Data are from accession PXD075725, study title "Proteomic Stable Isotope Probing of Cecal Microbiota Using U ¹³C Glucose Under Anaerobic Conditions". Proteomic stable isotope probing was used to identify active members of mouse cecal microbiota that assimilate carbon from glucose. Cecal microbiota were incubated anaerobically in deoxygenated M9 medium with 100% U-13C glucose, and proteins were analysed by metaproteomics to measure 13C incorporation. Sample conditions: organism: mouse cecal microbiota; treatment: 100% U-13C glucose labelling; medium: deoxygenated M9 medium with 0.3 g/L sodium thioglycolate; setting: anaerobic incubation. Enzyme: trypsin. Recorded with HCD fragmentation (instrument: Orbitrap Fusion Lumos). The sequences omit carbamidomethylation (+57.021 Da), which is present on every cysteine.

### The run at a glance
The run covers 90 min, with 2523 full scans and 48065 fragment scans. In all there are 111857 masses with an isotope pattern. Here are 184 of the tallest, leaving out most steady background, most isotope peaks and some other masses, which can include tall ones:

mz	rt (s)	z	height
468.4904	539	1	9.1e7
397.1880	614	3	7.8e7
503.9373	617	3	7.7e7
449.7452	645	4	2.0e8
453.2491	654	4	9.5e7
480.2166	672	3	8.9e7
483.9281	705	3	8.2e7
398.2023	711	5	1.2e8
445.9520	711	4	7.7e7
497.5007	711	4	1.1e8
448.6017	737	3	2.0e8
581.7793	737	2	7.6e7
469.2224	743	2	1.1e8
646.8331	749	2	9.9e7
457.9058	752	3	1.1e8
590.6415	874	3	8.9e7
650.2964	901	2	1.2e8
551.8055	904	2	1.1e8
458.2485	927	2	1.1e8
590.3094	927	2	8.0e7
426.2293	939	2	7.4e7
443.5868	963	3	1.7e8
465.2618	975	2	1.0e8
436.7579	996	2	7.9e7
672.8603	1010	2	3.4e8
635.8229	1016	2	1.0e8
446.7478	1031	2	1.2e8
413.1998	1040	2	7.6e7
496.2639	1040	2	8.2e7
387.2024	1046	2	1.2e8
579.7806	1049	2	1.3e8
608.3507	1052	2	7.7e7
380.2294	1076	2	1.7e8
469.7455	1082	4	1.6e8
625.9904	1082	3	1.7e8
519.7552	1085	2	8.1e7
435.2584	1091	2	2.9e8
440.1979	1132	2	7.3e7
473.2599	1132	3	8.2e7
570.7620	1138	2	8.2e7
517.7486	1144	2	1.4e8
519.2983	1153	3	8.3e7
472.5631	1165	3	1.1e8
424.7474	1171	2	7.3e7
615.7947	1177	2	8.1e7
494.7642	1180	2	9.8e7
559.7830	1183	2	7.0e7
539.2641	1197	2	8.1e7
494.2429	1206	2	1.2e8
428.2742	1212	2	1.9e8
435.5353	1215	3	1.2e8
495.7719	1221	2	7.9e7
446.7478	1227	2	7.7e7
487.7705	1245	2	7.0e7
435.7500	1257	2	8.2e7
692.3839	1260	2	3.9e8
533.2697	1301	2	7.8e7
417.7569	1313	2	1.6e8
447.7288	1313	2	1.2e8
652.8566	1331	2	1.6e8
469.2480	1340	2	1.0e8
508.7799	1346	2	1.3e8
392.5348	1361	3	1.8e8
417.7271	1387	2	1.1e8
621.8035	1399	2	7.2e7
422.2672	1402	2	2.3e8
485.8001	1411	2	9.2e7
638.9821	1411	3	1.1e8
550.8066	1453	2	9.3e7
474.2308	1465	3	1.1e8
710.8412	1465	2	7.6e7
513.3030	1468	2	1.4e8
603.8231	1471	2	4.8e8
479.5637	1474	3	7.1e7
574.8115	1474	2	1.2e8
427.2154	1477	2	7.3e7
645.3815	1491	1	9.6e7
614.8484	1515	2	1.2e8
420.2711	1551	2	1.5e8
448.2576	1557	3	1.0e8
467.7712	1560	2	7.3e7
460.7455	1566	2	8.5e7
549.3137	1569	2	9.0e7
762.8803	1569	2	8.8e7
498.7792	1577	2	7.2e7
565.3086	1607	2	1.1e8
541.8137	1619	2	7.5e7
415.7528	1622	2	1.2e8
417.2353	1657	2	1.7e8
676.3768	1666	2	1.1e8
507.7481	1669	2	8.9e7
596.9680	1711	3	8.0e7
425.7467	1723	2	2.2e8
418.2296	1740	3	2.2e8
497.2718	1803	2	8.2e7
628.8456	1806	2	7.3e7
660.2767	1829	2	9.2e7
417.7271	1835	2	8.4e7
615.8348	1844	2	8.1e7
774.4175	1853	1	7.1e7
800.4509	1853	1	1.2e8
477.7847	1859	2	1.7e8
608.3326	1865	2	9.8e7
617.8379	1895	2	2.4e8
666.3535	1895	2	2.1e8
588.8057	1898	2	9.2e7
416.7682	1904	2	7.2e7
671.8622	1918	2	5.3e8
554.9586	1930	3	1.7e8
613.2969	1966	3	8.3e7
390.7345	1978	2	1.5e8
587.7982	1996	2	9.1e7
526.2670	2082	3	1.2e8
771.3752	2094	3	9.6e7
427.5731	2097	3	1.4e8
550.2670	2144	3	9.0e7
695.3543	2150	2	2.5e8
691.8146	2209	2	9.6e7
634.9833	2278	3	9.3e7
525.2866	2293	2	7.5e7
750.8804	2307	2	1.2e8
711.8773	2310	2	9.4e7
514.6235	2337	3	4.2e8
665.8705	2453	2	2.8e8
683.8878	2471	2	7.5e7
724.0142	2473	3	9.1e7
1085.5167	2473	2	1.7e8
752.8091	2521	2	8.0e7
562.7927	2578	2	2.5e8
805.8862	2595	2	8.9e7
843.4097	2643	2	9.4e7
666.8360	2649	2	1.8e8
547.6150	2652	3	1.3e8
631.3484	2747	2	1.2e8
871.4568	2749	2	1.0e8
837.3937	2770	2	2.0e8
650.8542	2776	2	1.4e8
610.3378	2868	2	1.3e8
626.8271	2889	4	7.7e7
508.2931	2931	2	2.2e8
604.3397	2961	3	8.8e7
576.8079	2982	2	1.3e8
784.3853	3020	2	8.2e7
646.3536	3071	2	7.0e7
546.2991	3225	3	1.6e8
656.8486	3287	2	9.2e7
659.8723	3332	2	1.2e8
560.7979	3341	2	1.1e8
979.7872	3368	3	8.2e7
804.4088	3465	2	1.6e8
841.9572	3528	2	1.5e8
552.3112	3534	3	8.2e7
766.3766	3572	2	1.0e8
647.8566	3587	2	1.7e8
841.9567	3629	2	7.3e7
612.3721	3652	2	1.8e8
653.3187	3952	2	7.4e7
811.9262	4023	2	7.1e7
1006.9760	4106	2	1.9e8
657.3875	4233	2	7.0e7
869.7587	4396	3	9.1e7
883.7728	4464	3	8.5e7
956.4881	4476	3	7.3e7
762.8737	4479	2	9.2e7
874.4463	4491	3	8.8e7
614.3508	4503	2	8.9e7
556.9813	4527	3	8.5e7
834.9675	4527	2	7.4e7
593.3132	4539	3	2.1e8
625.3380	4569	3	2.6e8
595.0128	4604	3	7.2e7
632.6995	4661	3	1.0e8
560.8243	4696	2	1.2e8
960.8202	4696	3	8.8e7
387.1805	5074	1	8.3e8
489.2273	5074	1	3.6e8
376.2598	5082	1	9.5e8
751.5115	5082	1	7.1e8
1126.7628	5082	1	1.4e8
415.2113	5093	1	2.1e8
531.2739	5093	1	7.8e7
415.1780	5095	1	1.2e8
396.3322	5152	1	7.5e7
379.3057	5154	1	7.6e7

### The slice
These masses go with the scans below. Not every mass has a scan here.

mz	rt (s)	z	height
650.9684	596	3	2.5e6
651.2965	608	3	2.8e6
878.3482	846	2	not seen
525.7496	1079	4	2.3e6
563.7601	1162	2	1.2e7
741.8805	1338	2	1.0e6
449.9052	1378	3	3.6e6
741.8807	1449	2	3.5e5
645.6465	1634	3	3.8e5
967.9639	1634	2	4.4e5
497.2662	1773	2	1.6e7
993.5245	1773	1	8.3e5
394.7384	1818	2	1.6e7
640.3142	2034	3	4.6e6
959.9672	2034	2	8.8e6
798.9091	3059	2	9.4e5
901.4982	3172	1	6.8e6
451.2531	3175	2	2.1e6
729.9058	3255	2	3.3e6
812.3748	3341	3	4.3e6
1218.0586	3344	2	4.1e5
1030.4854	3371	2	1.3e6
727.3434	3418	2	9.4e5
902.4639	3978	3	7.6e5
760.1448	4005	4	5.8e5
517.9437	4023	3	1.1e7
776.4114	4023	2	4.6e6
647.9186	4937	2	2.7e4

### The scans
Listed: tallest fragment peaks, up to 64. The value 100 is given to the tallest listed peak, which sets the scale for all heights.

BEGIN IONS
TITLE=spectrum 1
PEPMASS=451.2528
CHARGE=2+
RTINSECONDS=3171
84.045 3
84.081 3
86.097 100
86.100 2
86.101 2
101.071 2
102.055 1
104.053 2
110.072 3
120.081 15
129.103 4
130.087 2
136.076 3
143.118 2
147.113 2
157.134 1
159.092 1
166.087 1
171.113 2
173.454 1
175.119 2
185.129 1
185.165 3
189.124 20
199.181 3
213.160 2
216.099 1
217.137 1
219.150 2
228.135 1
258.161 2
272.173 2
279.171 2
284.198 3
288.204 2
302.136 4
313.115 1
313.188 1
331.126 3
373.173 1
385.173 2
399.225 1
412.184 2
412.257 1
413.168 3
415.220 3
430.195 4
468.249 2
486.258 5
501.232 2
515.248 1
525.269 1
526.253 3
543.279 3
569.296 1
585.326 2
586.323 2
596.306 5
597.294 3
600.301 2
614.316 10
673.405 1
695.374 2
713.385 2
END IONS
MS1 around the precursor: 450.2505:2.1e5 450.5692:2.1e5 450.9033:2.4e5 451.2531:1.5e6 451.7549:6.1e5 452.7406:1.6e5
Top candidate: QSDVLAVIG
P(correct): 0.99
Peak identities: 86.097 imm. L/I, 189.124 y2, 614.316 b6, 596.306 b6-H2O, 302.136 int(SDV), 430.195 b4, 185.165 int(VL-CO), 526.253 b5-NH3, 415.220 int(SDVL), 413.168 b4-NH3, 331.126 b3, 284.198 int(VLA), 543.279 b5, 84.045 imm. Q-NH3, 597.294 b6-NH3, 171.113 y2-H2O, 213.160 int(VL), 713.385 b7, 586.323 a6, 695.374 b7-H2O, 101.071 a1, 412.184 b4-H2O, 399.225 int(DVLA), 185.129 int(LA), 216.099 b2, 157.134 int(LA-CO), 525.269 b5-H2O, 313.115 b3-H2O

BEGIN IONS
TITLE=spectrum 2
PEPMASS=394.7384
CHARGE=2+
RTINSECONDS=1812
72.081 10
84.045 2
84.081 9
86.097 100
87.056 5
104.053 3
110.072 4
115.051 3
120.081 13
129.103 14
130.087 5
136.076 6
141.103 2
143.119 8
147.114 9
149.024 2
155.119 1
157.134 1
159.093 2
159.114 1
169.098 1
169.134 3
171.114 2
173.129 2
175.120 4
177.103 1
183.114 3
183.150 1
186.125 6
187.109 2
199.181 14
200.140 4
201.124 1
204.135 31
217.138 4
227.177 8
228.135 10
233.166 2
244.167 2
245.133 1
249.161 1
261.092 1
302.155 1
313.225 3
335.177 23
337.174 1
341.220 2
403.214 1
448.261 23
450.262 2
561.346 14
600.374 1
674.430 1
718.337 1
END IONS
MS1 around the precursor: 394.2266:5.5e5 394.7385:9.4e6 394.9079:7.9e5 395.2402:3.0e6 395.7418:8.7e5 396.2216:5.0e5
Top candidate: GGLILMGK
P(correct): 0.75
Other candidates: GGIILMGK - 0.25
Leucine and isoleucine cannot be told apart here.
Peak identities for the leading candidate: 86.097 imm. L/I, 204.135 y2, 335.177 y3, 448.261 y4, 129.103 y1-H2O, 561.346 y5, 199.181 int(LI-CO), 228.135 b3, 147.114 y1, 84.081 imm. K-NH3, 143.119 int(GL-CO), 227.177 int(LI), 186.125 y2-H2O, 87.056 a2, 130.087 y1-NH3, 200.140 a3, 217.138 int(LM-CO), 115.051 b2, 104.053 imm. M, 313.225 a4, 341.220 b4, 171.114 int(GL), 187.109 y2-NH3, 245.133 int(LM), 302.155 int(LMG), 674.430 y6

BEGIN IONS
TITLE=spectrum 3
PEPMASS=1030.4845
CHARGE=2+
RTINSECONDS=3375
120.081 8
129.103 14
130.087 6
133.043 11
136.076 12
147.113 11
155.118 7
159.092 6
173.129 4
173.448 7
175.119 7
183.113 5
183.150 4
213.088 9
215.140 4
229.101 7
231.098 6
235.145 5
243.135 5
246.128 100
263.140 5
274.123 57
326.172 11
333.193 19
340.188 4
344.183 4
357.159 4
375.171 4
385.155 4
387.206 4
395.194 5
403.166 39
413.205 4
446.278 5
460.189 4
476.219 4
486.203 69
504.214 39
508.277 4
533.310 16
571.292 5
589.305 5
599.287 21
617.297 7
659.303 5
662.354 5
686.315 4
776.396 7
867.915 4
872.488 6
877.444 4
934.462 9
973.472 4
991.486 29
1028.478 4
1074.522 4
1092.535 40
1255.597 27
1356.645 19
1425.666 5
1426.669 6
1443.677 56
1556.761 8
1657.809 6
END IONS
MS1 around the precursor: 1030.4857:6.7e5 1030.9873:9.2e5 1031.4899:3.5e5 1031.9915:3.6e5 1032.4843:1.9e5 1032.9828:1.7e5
Top candidate: CIETISTYTGGTNESLWK
P(correct): 0.99
Peak identities: 246.128 a2, 486.203 b4-H2O, 274.123 b2, 1443.677 y13, 1092.535 y10, 504.214 b4, 403.166 b3, 991.486 y9, 1255.597 y11, 599.287 b5-H2O, 333.193 y2, 1356.645 y12, 533.310 y4, 129.103 y1-H2O, 136.076 imm. Y, 133.043 a1, 326.172 int(IET-H2O), 147.113 y1, 934.462 y8, 213.088 int(ET-H2O), 1556.761 y14, 776.396 y6, 617.297 b5, 159.092 imm. W, 1657.809 y15, 231.098 int(ET), 130.087 y1-NH3, 1426.669 y13-H2O isotope, 1425.666 y13-H2O, 446.278 y3, 589.305 a5, 662.354 y5, 243.135 int(IE), 375.171 a3, 344.183 int(IET), 387.206 int(SLW), 973.472 y9-H2O, 1074.522 y10-H2O, 476.219 a4, 385.155 b3-H2O, 686.315 b6-H2O, 215.140 int(TI), 877.444 y7

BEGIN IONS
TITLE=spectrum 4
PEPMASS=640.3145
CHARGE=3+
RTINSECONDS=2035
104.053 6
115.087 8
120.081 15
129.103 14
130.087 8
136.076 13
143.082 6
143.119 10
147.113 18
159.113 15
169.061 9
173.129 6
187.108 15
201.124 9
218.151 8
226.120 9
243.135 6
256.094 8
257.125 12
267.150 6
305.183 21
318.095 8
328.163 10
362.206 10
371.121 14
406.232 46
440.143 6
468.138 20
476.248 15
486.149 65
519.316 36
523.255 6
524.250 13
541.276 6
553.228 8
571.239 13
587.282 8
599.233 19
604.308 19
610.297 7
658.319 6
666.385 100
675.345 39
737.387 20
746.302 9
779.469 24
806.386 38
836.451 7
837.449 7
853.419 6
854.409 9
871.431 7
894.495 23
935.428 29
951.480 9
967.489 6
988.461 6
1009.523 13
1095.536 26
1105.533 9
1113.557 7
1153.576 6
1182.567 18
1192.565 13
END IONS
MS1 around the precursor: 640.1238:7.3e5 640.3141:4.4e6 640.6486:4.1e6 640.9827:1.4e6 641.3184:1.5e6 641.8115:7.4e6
Top candidate: AANAGGVSVSGLEMAQNSQK
P(correct): 0.99
Peak identities: 675.345 y6, 806.386 y7, 935.428 y8, 604.308 y5, 147.113 y1, 476.248 y4, 129.103 y1-H2O, 1192.565 y11, 524.250 b7-NH3, 257.125 b3, 362.206 y3, 328.163 b4, 854.409 b11-NH3, 1105.533 y10, 587.282 y5-NH3, 115.087 a2, 130.087 y1-NH3, 871.431 b11, 1113.557 b13, 610.297 b8-H2O, 143.082 b2, 658.319 y6-NH3, 853.419 b11-H2O, 104.053 imm. M, 541.276 b7, 967.489 b12-NH3

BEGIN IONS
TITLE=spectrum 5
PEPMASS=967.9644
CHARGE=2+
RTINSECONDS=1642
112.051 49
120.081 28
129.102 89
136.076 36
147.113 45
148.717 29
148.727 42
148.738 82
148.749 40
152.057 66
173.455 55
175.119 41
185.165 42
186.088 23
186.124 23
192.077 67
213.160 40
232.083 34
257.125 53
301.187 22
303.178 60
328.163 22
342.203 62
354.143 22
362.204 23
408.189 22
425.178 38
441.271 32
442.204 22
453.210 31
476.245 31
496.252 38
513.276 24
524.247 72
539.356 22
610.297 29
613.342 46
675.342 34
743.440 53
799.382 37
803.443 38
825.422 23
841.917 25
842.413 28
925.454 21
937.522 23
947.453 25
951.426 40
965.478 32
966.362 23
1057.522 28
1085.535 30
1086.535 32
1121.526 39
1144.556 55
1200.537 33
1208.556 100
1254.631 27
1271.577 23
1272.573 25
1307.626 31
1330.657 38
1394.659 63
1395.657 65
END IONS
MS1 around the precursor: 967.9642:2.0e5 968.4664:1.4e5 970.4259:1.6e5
Relative to scan 4, this peptide measures about 15.99 Da heavier. Recurring here: scan 4's b3, b4, y1, y3, y4 and y6. Shifted by that mass: that scan's y8 to 951.426, y10 to 1121.526, y11 to 1208.556.
Top candidate: AANAGGVSVSGLEM(+15.99)AQNSQK
P(correct): 0.99
Peak identities: 1208.556 y11, 129.102 y1-H2O, 524.247 b7-NH3, 1395.657 y13 isotope, 1394.659 y13, 1144.556 y11-CH4SO, 257.125 b3, 147.113 y1, 951.426 y8, 1121.526 y10, 425.178 b6-NH3, 1330.657 y13-CH4SO, 675.342 y6, 1307.626 y12, 476.245 y4, 610.297 b8-H2O, 1057.522 y10-CH4SO, 186.088 int(AGG), 362.204 y3, 328.163 b4, 442.204 b6

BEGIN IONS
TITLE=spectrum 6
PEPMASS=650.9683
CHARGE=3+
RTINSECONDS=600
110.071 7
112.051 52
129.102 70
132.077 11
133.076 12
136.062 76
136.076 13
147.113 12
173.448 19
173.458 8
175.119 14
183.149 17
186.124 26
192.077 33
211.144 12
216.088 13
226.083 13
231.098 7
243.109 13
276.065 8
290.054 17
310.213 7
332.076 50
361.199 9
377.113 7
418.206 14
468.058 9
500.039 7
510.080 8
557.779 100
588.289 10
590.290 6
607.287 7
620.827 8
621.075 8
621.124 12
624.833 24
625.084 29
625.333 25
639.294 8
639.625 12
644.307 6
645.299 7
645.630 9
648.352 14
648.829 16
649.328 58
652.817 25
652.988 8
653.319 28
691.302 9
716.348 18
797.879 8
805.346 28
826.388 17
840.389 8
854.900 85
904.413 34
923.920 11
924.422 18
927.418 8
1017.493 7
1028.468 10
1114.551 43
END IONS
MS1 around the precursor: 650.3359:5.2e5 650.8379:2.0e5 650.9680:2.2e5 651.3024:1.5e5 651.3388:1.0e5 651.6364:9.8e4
Top candidate: NQGGYQQRPNQGGYNNR
P(correct): 0.90
Peak identities: 854.900 y15++, 716.348 y12++, 826.388 y14++, 175.119 y1, 226.083 b2-NH3, 136.076 imm. Y, 243.109 b2, 588.289 y10++, 645.630 precursor-NH3+++ isotope, 797.879 y13++, 645.299 precursor-NH3+++

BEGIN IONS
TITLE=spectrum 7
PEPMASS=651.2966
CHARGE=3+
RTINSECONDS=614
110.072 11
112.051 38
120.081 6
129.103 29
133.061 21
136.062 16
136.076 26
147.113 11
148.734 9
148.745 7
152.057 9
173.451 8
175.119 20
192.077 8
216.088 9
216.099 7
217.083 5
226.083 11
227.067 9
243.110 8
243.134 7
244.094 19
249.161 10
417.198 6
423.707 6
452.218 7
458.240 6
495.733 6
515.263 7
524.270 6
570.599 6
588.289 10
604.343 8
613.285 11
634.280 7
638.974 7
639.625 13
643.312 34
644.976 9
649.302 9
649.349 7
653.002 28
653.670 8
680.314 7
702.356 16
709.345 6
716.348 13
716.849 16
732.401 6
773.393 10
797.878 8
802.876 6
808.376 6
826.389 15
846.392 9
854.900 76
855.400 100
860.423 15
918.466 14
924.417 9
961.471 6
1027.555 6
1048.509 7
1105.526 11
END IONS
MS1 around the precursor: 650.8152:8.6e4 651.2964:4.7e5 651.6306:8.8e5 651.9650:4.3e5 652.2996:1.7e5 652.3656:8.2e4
Compared with scan 6, this peptide measures about 0.98 Da heavier. Shared peaks include scan 6's y1, y10++, y12++, y13++, y14++ and y15++. Moved by the same mass: that scan's b2 to 244.094.
Top candidate: N(+0.98)QGGYQQRPNQGGYNNR
P(correct): 0.85
Other candidates: NQ(+0.98)GGYQQRPNQGGYNNR - 0.15
The fragments leave the site open.
Peak identities for the leading candidate: 855.400 y15++ isotope, 854.900 y15++, 136.076 imm. Y, 175.119 y1, 244.094 b2, 716.849 y12++ isotope, 826.389 y14++, 716.348 y12++, 226.083 b2-H2O, 588.289 y10++, 227.067 b2-NH3, 846.392 y15-NH3++, 243.110 int(QGG), 797.878 y13++, 216.099 a2, 680.314 y6, 808.376 y7

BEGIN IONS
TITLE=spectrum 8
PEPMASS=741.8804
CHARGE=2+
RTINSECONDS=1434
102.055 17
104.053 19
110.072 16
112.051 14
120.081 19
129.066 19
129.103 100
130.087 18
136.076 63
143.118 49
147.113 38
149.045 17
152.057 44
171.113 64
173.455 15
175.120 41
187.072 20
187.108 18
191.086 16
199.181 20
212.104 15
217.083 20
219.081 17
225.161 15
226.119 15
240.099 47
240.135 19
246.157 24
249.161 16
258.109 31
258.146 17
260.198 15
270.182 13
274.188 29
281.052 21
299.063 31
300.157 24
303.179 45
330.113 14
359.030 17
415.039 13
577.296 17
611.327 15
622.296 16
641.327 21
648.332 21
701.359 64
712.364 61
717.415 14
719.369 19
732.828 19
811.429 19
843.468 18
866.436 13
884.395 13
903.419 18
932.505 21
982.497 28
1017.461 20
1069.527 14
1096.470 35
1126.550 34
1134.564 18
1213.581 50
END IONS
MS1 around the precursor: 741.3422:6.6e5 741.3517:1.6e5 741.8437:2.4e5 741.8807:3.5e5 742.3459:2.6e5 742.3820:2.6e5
Top candidate: VAVSGSGNVATYTTR
P(correct): 0.99
Peak identities: 171.113 b2, 136.076 imm. Y, 712.364 y6, 1213.581 y12, 143.118 a2, 175.120 y1, 1126.550 y11, 982.497 y9, 641.327 y5, 811.429 y7, 240.135 int(AVS-H2O), 258.146 int(AVS), 1069.527 y10, 270.182 b3

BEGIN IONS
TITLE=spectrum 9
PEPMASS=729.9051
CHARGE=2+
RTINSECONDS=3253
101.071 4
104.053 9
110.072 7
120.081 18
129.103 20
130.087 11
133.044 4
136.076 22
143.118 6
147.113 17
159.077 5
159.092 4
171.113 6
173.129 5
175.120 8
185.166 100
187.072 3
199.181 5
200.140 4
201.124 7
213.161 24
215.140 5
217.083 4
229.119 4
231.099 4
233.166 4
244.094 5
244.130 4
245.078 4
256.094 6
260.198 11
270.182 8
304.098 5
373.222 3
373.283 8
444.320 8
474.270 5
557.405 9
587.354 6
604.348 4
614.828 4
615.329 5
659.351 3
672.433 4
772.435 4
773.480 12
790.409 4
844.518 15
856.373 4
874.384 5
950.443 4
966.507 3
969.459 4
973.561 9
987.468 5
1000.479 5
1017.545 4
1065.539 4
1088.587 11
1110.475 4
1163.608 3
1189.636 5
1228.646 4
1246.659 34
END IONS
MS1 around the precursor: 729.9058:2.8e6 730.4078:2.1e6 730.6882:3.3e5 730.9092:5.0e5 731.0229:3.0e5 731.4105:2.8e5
Top candidate: VIGTDEATDLALIK
P(correct): 0.99
Peak identities: 185.166 a2, 1246.659 y12, 213.161 b2, 129.103 y1-H2O, 147.113 y1, 844.518 y8, 773.480 y7, 1088.587 y10, 260.198 y2, 130.087 y1-NH3, 973.561 y9, 557.405 y5, 444.320 y4, 373.283 y3, 270.182 b3, 201.124 int(DL-CO), 171.113 int(IG), 143.118 int(IG-CO), 159.077 int(GT), 1189.636 y11, 615.329 y12-H2O++ isotope, 217.083 int(TD), 672.433 y6, 245.078 int(DE), 614.828 y12-H2O++, 1228.646 y12-H2O, 229.119 int(DL)

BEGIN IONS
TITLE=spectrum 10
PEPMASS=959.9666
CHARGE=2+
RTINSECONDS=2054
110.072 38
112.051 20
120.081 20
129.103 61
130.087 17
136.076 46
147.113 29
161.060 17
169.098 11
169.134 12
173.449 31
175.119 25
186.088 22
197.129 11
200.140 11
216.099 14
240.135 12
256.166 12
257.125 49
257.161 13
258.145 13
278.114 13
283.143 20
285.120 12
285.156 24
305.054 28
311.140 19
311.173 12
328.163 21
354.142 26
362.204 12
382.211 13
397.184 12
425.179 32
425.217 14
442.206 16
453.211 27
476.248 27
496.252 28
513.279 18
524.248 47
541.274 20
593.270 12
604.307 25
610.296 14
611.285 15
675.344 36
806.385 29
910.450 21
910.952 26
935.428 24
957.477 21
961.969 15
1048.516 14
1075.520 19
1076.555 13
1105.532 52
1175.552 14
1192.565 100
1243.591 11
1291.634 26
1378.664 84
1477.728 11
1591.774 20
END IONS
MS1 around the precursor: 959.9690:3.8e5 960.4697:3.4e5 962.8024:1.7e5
The same neutral mass as scan 4, in a different charge state and at about the same time. Recurring here: that scan's y3, y4, y5, y6, y7, y8, y10 and y11.
Top candidate: AANAGGVSVSGLEMAQNSQK
P(correct): 0.99
Peak identities: 1192.565 y11, 1378.664 y13, 129.103 y1-H2O, 1105.532 y10, 257.125 b3, 524.248 b7-NH3, 675.344 y6, 425.179 b6-NH3, 806.385 y7, 147.113 y1, 476.248 y4, 1291.634 y12, 604.307 y5, 285.156 int(AGGV), 935.428 y8, 186.088 int(AN), 328.163 b4, 1591.774 y16, 541.274 b7, 513.279 a7, 130.087 y1-NH3, 442.206 b6, 611.285 b8-NH3, 216.099 int(SQ), 610.296 b8-H2O, 1048.516 y9, 257.161 y2-H2O, 258.145 y2-NH3, 362.204 y3, 1477.728 y14

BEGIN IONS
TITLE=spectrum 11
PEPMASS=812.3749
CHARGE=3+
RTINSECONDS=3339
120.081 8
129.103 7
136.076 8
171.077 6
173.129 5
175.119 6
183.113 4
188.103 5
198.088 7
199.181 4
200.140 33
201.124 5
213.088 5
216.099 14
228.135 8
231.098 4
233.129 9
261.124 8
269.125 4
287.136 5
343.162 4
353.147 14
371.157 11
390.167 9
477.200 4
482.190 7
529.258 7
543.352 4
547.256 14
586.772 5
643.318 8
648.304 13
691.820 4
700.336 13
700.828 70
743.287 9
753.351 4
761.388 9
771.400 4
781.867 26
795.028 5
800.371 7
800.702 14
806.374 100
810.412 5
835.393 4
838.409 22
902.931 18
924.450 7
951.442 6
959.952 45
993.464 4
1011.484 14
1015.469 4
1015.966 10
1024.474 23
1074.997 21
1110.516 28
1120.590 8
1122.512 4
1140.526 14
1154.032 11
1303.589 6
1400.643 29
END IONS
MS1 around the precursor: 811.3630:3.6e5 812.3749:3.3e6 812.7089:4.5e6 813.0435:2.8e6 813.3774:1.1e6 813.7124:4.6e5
Top candidate: QSATENELYNIDREEFASYR
P(correct): 0.99
Peak identities: 806.374 precursor-H2O+++, 959.952 y15++, 200.140 int(NI-CO), 1110.516 y18++, 781.867 y12++, 1024.474 y16++, 838.409 y13++, 1074.997 y17++, 902.931 y14++, 216.099 b2, 700.336 y11++, 371.157 b4-NH3, 1154.032 y19++, 1015.966 y16-NH3++, 743.287 b7-NH3, 120.081 imm. F, 643.318 y5, 136.076 imm. Y, 228.135 int(NI), 198.088 b2-H2O, 529.258 y8++, 175.119 y1, 951.442 y15-NH3++, 287.136 b3, 188.103 a2, 586.772 y9++, 213.088 int(TE-H2O), 269.125 b3-H2O, 343.162 int(NID), 1015.469 y16-H2O++, 691.820 y11-NH3++, 477.200 int(EEFA), 231.098 int(TE)

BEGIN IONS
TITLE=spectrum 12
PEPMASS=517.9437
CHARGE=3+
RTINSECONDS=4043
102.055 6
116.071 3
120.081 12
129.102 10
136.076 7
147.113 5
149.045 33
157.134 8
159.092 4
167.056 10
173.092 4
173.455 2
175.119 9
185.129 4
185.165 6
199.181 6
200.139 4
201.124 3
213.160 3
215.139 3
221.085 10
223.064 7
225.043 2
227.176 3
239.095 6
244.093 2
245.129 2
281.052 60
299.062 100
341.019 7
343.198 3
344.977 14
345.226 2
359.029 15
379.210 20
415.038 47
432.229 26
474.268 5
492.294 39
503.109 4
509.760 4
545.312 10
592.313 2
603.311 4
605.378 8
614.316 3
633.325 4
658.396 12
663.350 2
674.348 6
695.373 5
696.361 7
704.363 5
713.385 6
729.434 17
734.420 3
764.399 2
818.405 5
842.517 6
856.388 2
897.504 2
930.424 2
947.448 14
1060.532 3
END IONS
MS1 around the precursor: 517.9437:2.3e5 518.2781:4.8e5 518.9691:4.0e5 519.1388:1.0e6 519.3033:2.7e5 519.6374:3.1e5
Top candidate: KLFDEANEILGFR
P(correct): 0.99
Peak identities: 492.294 y4, 379.210 y3, 947.448 b8, 120.081 imm. F, 175.119 y1, 605.378 y5, 102.055 imm. E, 704.363 b6, 818.405 b7, 633.325 b5, 1060.532 b9, 734.420 y6, 930.424 b8-NH3

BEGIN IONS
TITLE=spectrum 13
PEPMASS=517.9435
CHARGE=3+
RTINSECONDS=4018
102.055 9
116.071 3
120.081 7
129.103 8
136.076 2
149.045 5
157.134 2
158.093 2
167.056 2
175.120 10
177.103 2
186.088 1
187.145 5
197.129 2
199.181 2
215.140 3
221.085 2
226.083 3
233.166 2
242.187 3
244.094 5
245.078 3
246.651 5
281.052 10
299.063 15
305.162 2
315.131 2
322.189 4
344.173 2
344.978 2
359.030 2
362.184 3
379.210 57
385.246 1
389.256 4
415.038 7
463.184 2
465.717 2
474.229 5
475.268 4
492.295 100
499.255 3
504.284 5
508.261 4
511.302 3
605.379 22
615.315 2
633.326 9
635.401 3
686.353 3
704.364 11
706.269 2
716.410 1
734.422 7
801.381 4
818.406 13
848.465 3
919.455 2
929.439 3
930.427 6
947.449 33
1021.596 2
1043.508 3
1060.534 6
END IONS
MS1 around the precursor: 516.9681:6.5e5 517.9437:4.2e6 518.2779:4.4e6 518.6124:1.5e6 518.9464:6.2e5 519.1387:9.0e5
The same precursor as scan 12 and at about the same time. Shared peaks include scan 12's b7, b8, b9, y1, y3, y4, y5 and y6.
Top candidate: KLFDEANEILGFR
P(correct): 0.99
Peak identities: 492.295 y4, 379.210 y3, 947.449 b8, 605.379 y5, 818.406 b7, 704.364 b6, 175.120 y1, 633.326 b5, 102.055 imm. E, 734.422 y6, 120.081 imm. F, 930.427 b8-NH3, 1060.534 b9, 504.284 b4, 244.094 int(NE), 474.229 b8++, 246.651 y4++, 801.381 b7-NH3, 389.256 b3, 322.189 y2, 475.268 y4-NH3, 226.083 int(NE-H2O), 362.184 y3-NH3, 1043.508 b9-NH3, 848.465 y7, 245.078 int(DE), 242.187 b2, 686.353 b6-H2O, 929.439 b8-H2O, 919.455 a8, 344.173 b6-NH3++, 158.093 y1-NH3, 305.162 y2-NH3, 615.315 b5-H2O, 465.717 b8-NH3++, 463.184 int(FDEA), 315.131 int(EAN), 186.088 int(AN), 716.410 y6-H2O

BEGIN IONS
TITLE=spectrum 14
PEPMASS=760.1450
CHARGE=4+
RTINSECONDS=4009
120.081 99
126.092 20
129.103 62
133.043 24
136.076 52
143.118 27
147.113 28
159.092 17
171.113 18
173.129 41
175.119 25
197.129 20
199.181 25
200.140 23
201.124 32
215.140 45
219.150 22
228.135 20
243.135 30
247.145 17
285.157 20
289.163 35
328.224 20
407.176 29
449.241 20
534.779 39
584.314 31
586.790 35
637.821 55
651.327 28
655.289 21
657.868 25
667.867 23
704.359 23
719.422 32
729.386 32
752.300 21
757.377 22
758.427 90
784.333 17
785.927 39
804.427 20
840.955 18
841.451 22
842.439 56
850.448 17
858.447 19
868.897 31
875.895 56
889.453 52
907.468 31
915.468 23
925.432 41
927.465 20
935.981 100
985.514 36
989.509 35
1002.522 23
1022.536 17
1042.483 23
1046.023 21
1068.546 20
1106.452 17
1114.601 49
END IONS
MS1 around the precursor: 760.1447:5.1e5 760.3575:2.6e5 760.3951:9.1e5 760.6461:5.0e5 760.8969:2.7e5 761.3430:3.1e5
Top candidate: IKHPSEFTQVGNEIEVQVLEIDKDNR
P(correct): 0.90
Peak identities: 935.981 y16++, 120.081 imm. F, 785.927 y13++, 534.779 b9++, 985.514 y17++, 289.163 y2, 729.386 y12++, 584.314 b10++, 907.468 y15++, 175.119 y1, 1002.522 y8, 841.451 y14-H2O++, 285.157 int(QVG), 1068.546 b9, 927.465 y16-NH3++, 850.448 y14++

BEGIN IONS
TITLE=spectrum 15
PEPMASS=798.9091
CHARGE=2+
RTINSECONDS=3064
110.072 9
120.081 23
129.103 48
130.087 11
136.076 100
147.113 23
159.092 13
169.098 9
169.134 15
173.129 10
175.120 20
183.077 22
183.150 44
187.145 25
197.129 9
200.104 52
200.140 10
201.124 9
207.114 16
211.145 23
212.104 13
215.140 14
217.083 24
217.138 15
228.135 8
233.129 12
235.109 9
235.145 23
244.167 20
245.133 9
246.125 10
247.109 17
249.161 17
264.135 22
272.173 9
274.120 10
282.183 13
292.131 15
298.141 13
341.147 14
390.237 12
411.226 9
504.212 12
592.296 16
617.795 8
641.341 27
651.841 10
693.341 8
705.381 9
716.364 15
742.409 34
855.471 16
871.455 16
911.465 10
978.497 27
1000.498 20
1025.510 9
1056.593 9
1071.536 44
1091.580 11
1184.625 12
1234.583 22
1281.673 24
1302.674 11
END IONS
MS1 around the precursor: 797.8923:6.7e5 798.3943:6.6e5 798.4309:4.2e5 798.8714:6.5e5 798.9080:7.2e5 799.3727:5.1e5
Top candidate: TDVPIAEEPEELVR
P(correct): 0.99
Peak identities: 1071.536 y9, 742.409 y6, 641.341 y11++, 217.083 b2, 1281.673 y11, 175.120 y1, 1000.498 y8, 871.455 y7, 298.141 b3-H2O, 282.183 int(PIA), 1184.625 y10, 411.226 int(PIAE)

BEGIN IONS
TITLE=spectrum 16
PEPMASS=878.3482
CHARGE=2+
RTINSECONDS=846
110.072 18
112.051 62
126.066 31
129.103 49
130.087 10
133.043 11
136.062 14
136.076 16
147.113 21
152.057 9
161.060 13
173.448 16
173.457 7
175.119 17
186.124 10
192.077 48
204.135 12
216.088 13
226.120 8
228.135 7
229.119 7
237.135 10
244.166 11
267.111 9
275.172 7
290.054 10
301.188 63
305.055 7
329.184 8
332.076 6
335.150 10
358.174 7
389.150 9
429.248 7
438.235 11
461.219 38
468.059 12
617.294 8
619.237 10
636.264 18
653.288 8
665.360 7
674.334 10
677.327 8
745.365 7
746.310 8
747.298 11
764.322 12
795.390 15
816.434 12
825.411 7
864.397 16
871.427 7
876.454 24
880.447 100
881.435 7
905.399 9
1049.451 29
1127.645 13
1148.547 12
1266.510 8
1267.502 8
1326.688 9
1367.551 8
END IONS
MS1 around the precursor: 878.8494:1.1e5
Top candidate: LDCTGCGSCANVCPGK
P(correct): 0.99
Peak identities: 301.188 y3, 129.103 y1-H2O, 461.219 y4, 1049.451 y10, 147.113 y1, 204.135 y2, 133.043 imm. C(cam), 186.124 y2-H2O, 130.087 y1-NH3, 674.334 y6, 905.399 y8, 389.150 b3, 1266.510 y12, 1367.551 y13, 745.365 y7, 229.119 b2

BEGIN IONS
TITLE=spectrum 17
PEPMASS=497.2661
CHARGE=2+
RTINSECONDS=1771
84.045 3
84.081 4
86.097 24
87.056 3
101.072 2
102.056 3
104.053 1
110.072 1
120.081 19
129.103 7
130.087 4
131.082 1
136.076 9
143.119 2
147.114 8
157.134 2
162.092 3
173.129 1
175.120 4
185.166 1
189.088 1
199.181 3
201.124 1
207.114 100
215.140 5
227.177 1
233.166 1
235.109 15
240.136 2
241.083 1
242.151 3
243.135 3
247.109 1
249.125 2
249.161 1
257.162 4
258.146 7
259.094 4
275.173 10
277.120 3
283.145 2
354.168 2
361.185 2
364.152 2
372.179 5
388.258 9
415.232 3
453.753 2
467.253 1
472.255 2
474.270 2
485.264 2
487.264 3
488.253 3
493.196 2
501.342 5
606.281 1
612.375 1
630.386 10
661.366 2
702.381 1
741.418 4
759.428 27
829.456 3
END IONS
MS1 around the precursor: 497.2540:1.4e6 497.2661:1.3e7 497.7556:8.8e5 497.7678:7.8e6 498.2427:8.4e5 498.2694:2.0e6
Top candidate: SFEEIIQK
P(correct): 0.99
Peak identities: 207.114 a2, 759.428 y6, 86.097 imm. L/I, 120.081 imm. F, 235.109 b2, 630.386 y5, 275.173 y2, 388.258 y3, 147.114 y1, 129.103 y1-H2O, 258.146 y2-NH3, 501.342 y4, 372.179 int(EEI), 215.140 int(EI-CO), 257.162 y2-H2O, 130.087 y1-NH3, 741.418 y6-H2O, 259.094 int(EE), 84.081 imm. K-NH3, 84.045 imm. E-H2O, 243.135 int(EI), 102.056 imm. E, 242.151 int(IQ), 277.120 int(FE), 199.181 int(II-CO), 493.196 b4, 249.125 int(FE-CO), 364.152 b3, 354.168 int(EEI-H2O), 453.753 y7++, 485.264 int(EEII), 101.072 imm. Q, 612.375 y5-H2O, 241.083 int(EE-H2O), 606.281 b5, 227.177 int(II)

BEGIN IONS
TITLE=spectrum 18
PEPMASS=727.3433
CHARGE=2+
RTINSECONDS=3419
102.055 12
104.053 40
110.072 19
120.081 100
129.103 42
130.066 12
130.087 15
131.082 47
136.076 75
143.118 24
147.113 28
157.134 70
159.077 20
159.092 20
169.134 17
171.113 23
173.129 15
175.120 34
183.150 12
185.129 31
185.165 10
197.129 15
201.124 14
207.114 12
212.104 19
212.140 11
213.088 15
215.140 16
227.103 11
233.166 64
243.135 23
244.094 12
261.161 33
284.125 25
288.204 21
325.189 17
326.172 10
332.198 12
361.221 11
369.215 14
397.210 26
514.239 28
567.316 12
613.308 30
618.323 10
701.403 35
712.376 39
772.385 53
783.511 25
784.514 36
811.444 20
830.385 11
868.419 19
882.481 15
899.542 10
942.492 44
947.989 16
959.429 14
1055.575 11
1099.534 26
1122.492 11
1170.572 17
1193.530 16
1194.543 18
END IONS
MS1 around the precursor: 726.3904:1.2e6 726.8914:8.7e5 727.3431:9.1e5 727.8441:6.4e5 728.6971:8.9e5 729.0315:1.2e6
Top candidate: IFAYEYNGYWK
P(correct): 0.75
Other candidates: LFAYEYNGYWK - 0.25
Leucine and isoleucine cannot be told apart here.
Peak identities for the leading candidate: 120.081 imm. F, 136.076 imm. Y, 233.166 a2, 129.103 y1-H2O, 261.161 b2, 147.113 y1, 159.092 imm. W, 1194.543 y9 isotope, 1193.530 y9, 130.087 y1-NH3, 959.429 y7, 102.055 imm. E, 332.198 b3, 830.385 y6, 1122.492 y8

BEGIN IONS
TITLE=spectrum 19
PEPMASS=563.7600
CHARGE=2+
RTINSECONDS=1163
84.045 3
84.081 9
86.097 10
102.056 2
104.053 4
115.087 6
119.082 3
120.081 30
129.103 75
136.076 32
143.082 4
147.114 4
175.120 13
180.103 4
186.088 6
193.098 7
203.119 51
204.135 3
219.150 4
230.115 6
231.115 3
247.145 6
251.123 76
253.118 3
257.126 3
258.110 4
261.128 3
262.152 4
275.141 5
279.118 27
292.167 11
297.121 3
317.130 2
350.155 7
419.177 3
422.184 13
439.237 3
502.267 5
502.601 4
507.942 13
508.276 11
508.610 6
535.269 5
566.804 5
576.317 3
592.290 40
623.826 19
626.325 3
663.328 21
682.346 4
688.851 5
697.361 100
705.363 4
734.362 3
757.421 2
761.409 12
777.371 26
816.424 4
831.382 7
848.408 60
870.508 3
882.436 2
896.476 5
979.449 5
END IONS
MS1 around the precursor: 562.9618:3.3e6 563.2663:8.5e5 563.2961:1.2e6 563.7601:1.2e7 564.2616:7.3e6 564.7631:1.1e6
Top candidate: FMANAGICSR
P(correct): 0.75
Other candidates: FMANAGLCSR - 0.25
Leucine and isoleucine cannot be told apart here.
Peak identities for the leading candidate: 251.123 a2, 848.408 y8, 592.290 y5, 120.081 imm. F, 279.118 b2, 777.371 y7, 663.328 y6, 175.120 y1, 422.184 y3, 86.097 imm. L/I, 350.155 b3, 831.382 y8-NH3, 186.088 int(AN), 535.269 y4, 979.449 y9, 104.053 imm. M, 262.152 y2, 257.126 int(ANA), 317.130 int(MAN)

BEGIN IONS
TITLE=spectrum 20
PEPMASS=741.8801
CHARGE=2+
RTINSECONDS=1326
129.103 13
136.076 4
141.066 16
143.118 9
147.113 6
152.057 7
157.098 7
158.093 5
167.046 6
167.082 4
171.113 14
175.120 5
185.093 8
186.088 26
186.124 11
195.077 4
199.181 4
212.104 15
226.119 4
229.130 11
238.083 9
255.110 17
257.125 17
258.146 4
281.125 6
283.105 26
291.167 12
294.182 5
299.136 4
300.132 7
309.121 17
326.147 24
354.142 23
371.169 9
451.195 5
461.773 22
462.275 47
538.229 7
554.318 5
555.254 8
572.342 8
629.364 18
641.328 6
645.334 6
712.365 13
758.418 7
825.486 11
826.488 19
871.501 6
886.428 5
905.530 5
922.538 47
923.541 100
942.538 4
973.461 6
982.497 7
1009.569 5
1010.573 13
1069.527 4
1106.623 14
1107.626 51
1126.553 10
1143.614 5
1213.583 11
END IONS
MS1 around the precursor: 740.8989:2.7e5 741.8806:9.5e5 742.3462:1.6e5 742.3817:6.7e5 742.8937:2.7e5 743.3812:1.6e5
The same precursor as scan 8, but 2 min earlier. Shared peaks include scan 8's b2, y1, y5, y6, y9, y10, y11 and y12.
Top candidate: VAVSGSGNVATYTTR
P(correct): 0.90
Peak identities: 171.113 b2, 712.365 y6, 1213.583 y12, 1126.553 y11, 143.118 a2, 982.497 y9, 641.328 y5, 175.120 y1, 158.093 y1-NH3, 136.076 imm. Y, 1069.527 y10

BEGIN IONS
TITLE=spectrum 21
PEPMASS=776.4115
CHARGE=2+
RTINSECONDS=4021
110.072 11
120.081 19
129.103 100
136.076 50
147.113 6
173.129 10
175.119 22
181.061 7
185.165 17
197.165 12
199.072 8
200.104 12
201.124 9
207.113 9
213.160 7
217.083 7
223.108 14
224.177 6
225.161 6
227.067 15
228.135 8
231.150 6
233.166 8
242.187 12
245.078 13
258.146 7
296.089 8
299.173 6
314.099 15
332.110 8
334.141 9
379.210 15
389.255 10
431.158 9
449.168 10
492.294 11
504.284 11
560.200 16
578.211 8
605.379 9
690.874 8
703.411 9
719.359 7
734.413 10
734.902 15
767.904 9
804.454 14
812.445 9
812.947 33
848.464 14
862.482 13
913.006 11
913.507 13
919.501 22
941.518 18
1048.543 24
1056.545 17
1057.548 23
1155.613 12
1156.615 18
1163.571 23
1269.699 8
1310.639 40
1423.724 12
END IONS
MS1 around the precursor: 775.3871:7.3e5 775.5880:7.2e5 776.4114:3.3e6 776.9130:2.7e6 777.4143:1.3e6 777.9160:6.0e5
The same neutral mass as scan 13, in a different charge state and at about the same time. Shared peaks include scan 13's b2, b3, b4, y1, y3, y4, y5 and y7.
Top candidate: KLFDEANEILGFR
P(correct): 0.99
Peak identities: 1310.639 y11, 1048.543 y9, 1163.571 y10, 919.501 y8, 175.119 y1, 120.081 imm. F, 379.210 y3, 848.464 y7, 1423.724 y12, 1155.613 b10-H2O, 242.187 b2, 492.294 y4, 504.284 b4, 389.255 b3, 605.379 y5, 767.904 precursor-NH3++, 224.177 b2-H2O, 225.161 b2-NH3

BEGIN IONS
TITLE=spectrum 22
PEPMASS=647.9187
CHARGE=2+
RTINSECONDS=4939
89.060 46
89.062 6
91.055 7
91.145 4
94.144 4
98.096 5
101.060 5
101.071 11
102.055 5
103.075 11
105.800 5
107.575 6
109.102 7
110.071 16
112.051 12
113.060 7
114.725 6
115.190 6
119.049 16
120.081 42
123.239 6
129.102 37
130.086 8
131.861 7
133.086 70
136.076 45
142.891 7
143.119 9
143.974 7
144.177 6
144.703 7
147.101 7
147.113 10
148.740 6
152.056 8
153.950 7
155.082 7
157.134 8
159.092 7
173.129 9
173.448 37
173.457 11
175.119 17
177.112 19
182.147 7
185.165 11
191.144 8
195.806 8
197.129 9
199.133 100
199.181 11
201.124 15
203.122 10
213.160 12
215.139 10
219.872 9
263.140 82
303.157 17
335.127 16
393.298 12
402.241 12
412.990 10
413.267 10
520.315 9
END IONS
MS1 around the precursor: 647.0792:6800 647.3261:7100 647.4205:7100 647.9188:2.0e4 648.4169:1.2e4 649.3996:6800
Top candidate: not identified

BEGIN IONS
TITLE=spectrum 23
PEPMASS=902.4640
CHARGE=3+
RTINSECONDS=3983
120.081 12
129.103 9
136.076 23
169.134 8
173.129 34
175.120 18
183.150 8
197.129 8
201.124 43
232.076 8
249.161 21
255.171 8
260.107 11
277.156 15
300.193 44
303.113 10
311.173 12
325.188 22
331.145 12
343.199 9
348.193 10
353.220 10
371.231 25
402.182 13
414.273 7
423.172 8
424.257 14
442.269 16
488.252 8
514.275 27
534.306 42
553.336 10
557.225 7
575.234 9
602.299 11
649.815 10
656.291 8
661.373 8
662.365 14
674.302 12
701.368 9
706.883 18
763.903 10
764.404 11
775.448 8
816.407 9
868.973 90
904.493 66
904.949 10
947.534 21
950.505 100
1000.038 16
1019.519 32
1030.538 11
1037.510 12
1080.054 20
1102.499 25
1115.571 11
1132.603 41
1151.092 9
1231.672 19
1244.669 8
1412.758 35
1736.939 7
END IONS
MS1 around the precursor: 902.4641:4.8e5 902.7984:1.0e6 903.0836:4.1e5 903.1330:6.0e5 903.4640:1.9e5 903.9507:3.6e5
Top candidate: unassigned

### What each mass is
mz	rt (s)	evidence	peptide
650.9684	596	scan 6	NQGGYQQRPNQGGYNNR
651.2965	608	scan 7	N(+0.98)QGGYQQRPNQGGYNNR (site uncertain)
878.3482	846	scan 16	LDCTGCGSCANVCPGK
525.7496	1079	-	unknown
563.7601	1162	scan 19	FMANAGICSR (I or L uncertain)
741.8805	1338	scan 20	VAVSGSGNVATYTTR
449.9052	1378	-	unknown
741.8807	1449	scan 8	VAVSGSGNVATYTTR
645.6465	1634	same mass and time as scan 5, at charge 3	AANAGGVSVSGLEM(+15.99)AQNSQK
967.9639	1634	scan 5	AANAGGVSVSGLEM(+15.99)AQNSQK
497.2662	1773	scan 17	SFEEIIQK
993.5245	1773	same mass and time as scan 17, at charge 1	SFEEIIQK
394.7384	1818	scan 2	GGLILMGK (I or L uncertain)
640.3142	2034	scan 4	AANAGGVSVSGLEMAQNSQK
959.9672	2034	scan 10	AANAGGVSVSGLEMAQNSQK
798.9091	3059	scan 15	TDVPIAEEPEELVR
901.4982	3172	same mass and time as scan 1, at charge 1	QSDVLAVIG
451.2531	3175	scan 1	QSDVLAVIG
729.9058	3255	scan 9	VIGTDEATDLALIK
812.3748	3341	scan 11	QSATENELYNIDREEFASYR
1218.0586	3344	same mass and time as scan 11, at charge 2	QSATENELYNIDREEFASYR
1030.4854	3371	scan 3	CIETISTYTGGTNESLWK
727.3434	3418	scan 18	IFAYEYNGYWK (I or L uncertain)
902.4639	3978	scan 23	unknown
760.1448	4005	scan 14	IKHPSEFTQVGNEIEVQVLEIDKDNR
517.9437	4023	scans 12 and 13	KLFDEANEILGFR
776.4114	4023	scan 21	KLFDEANEILGFR
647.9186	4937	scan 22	unknown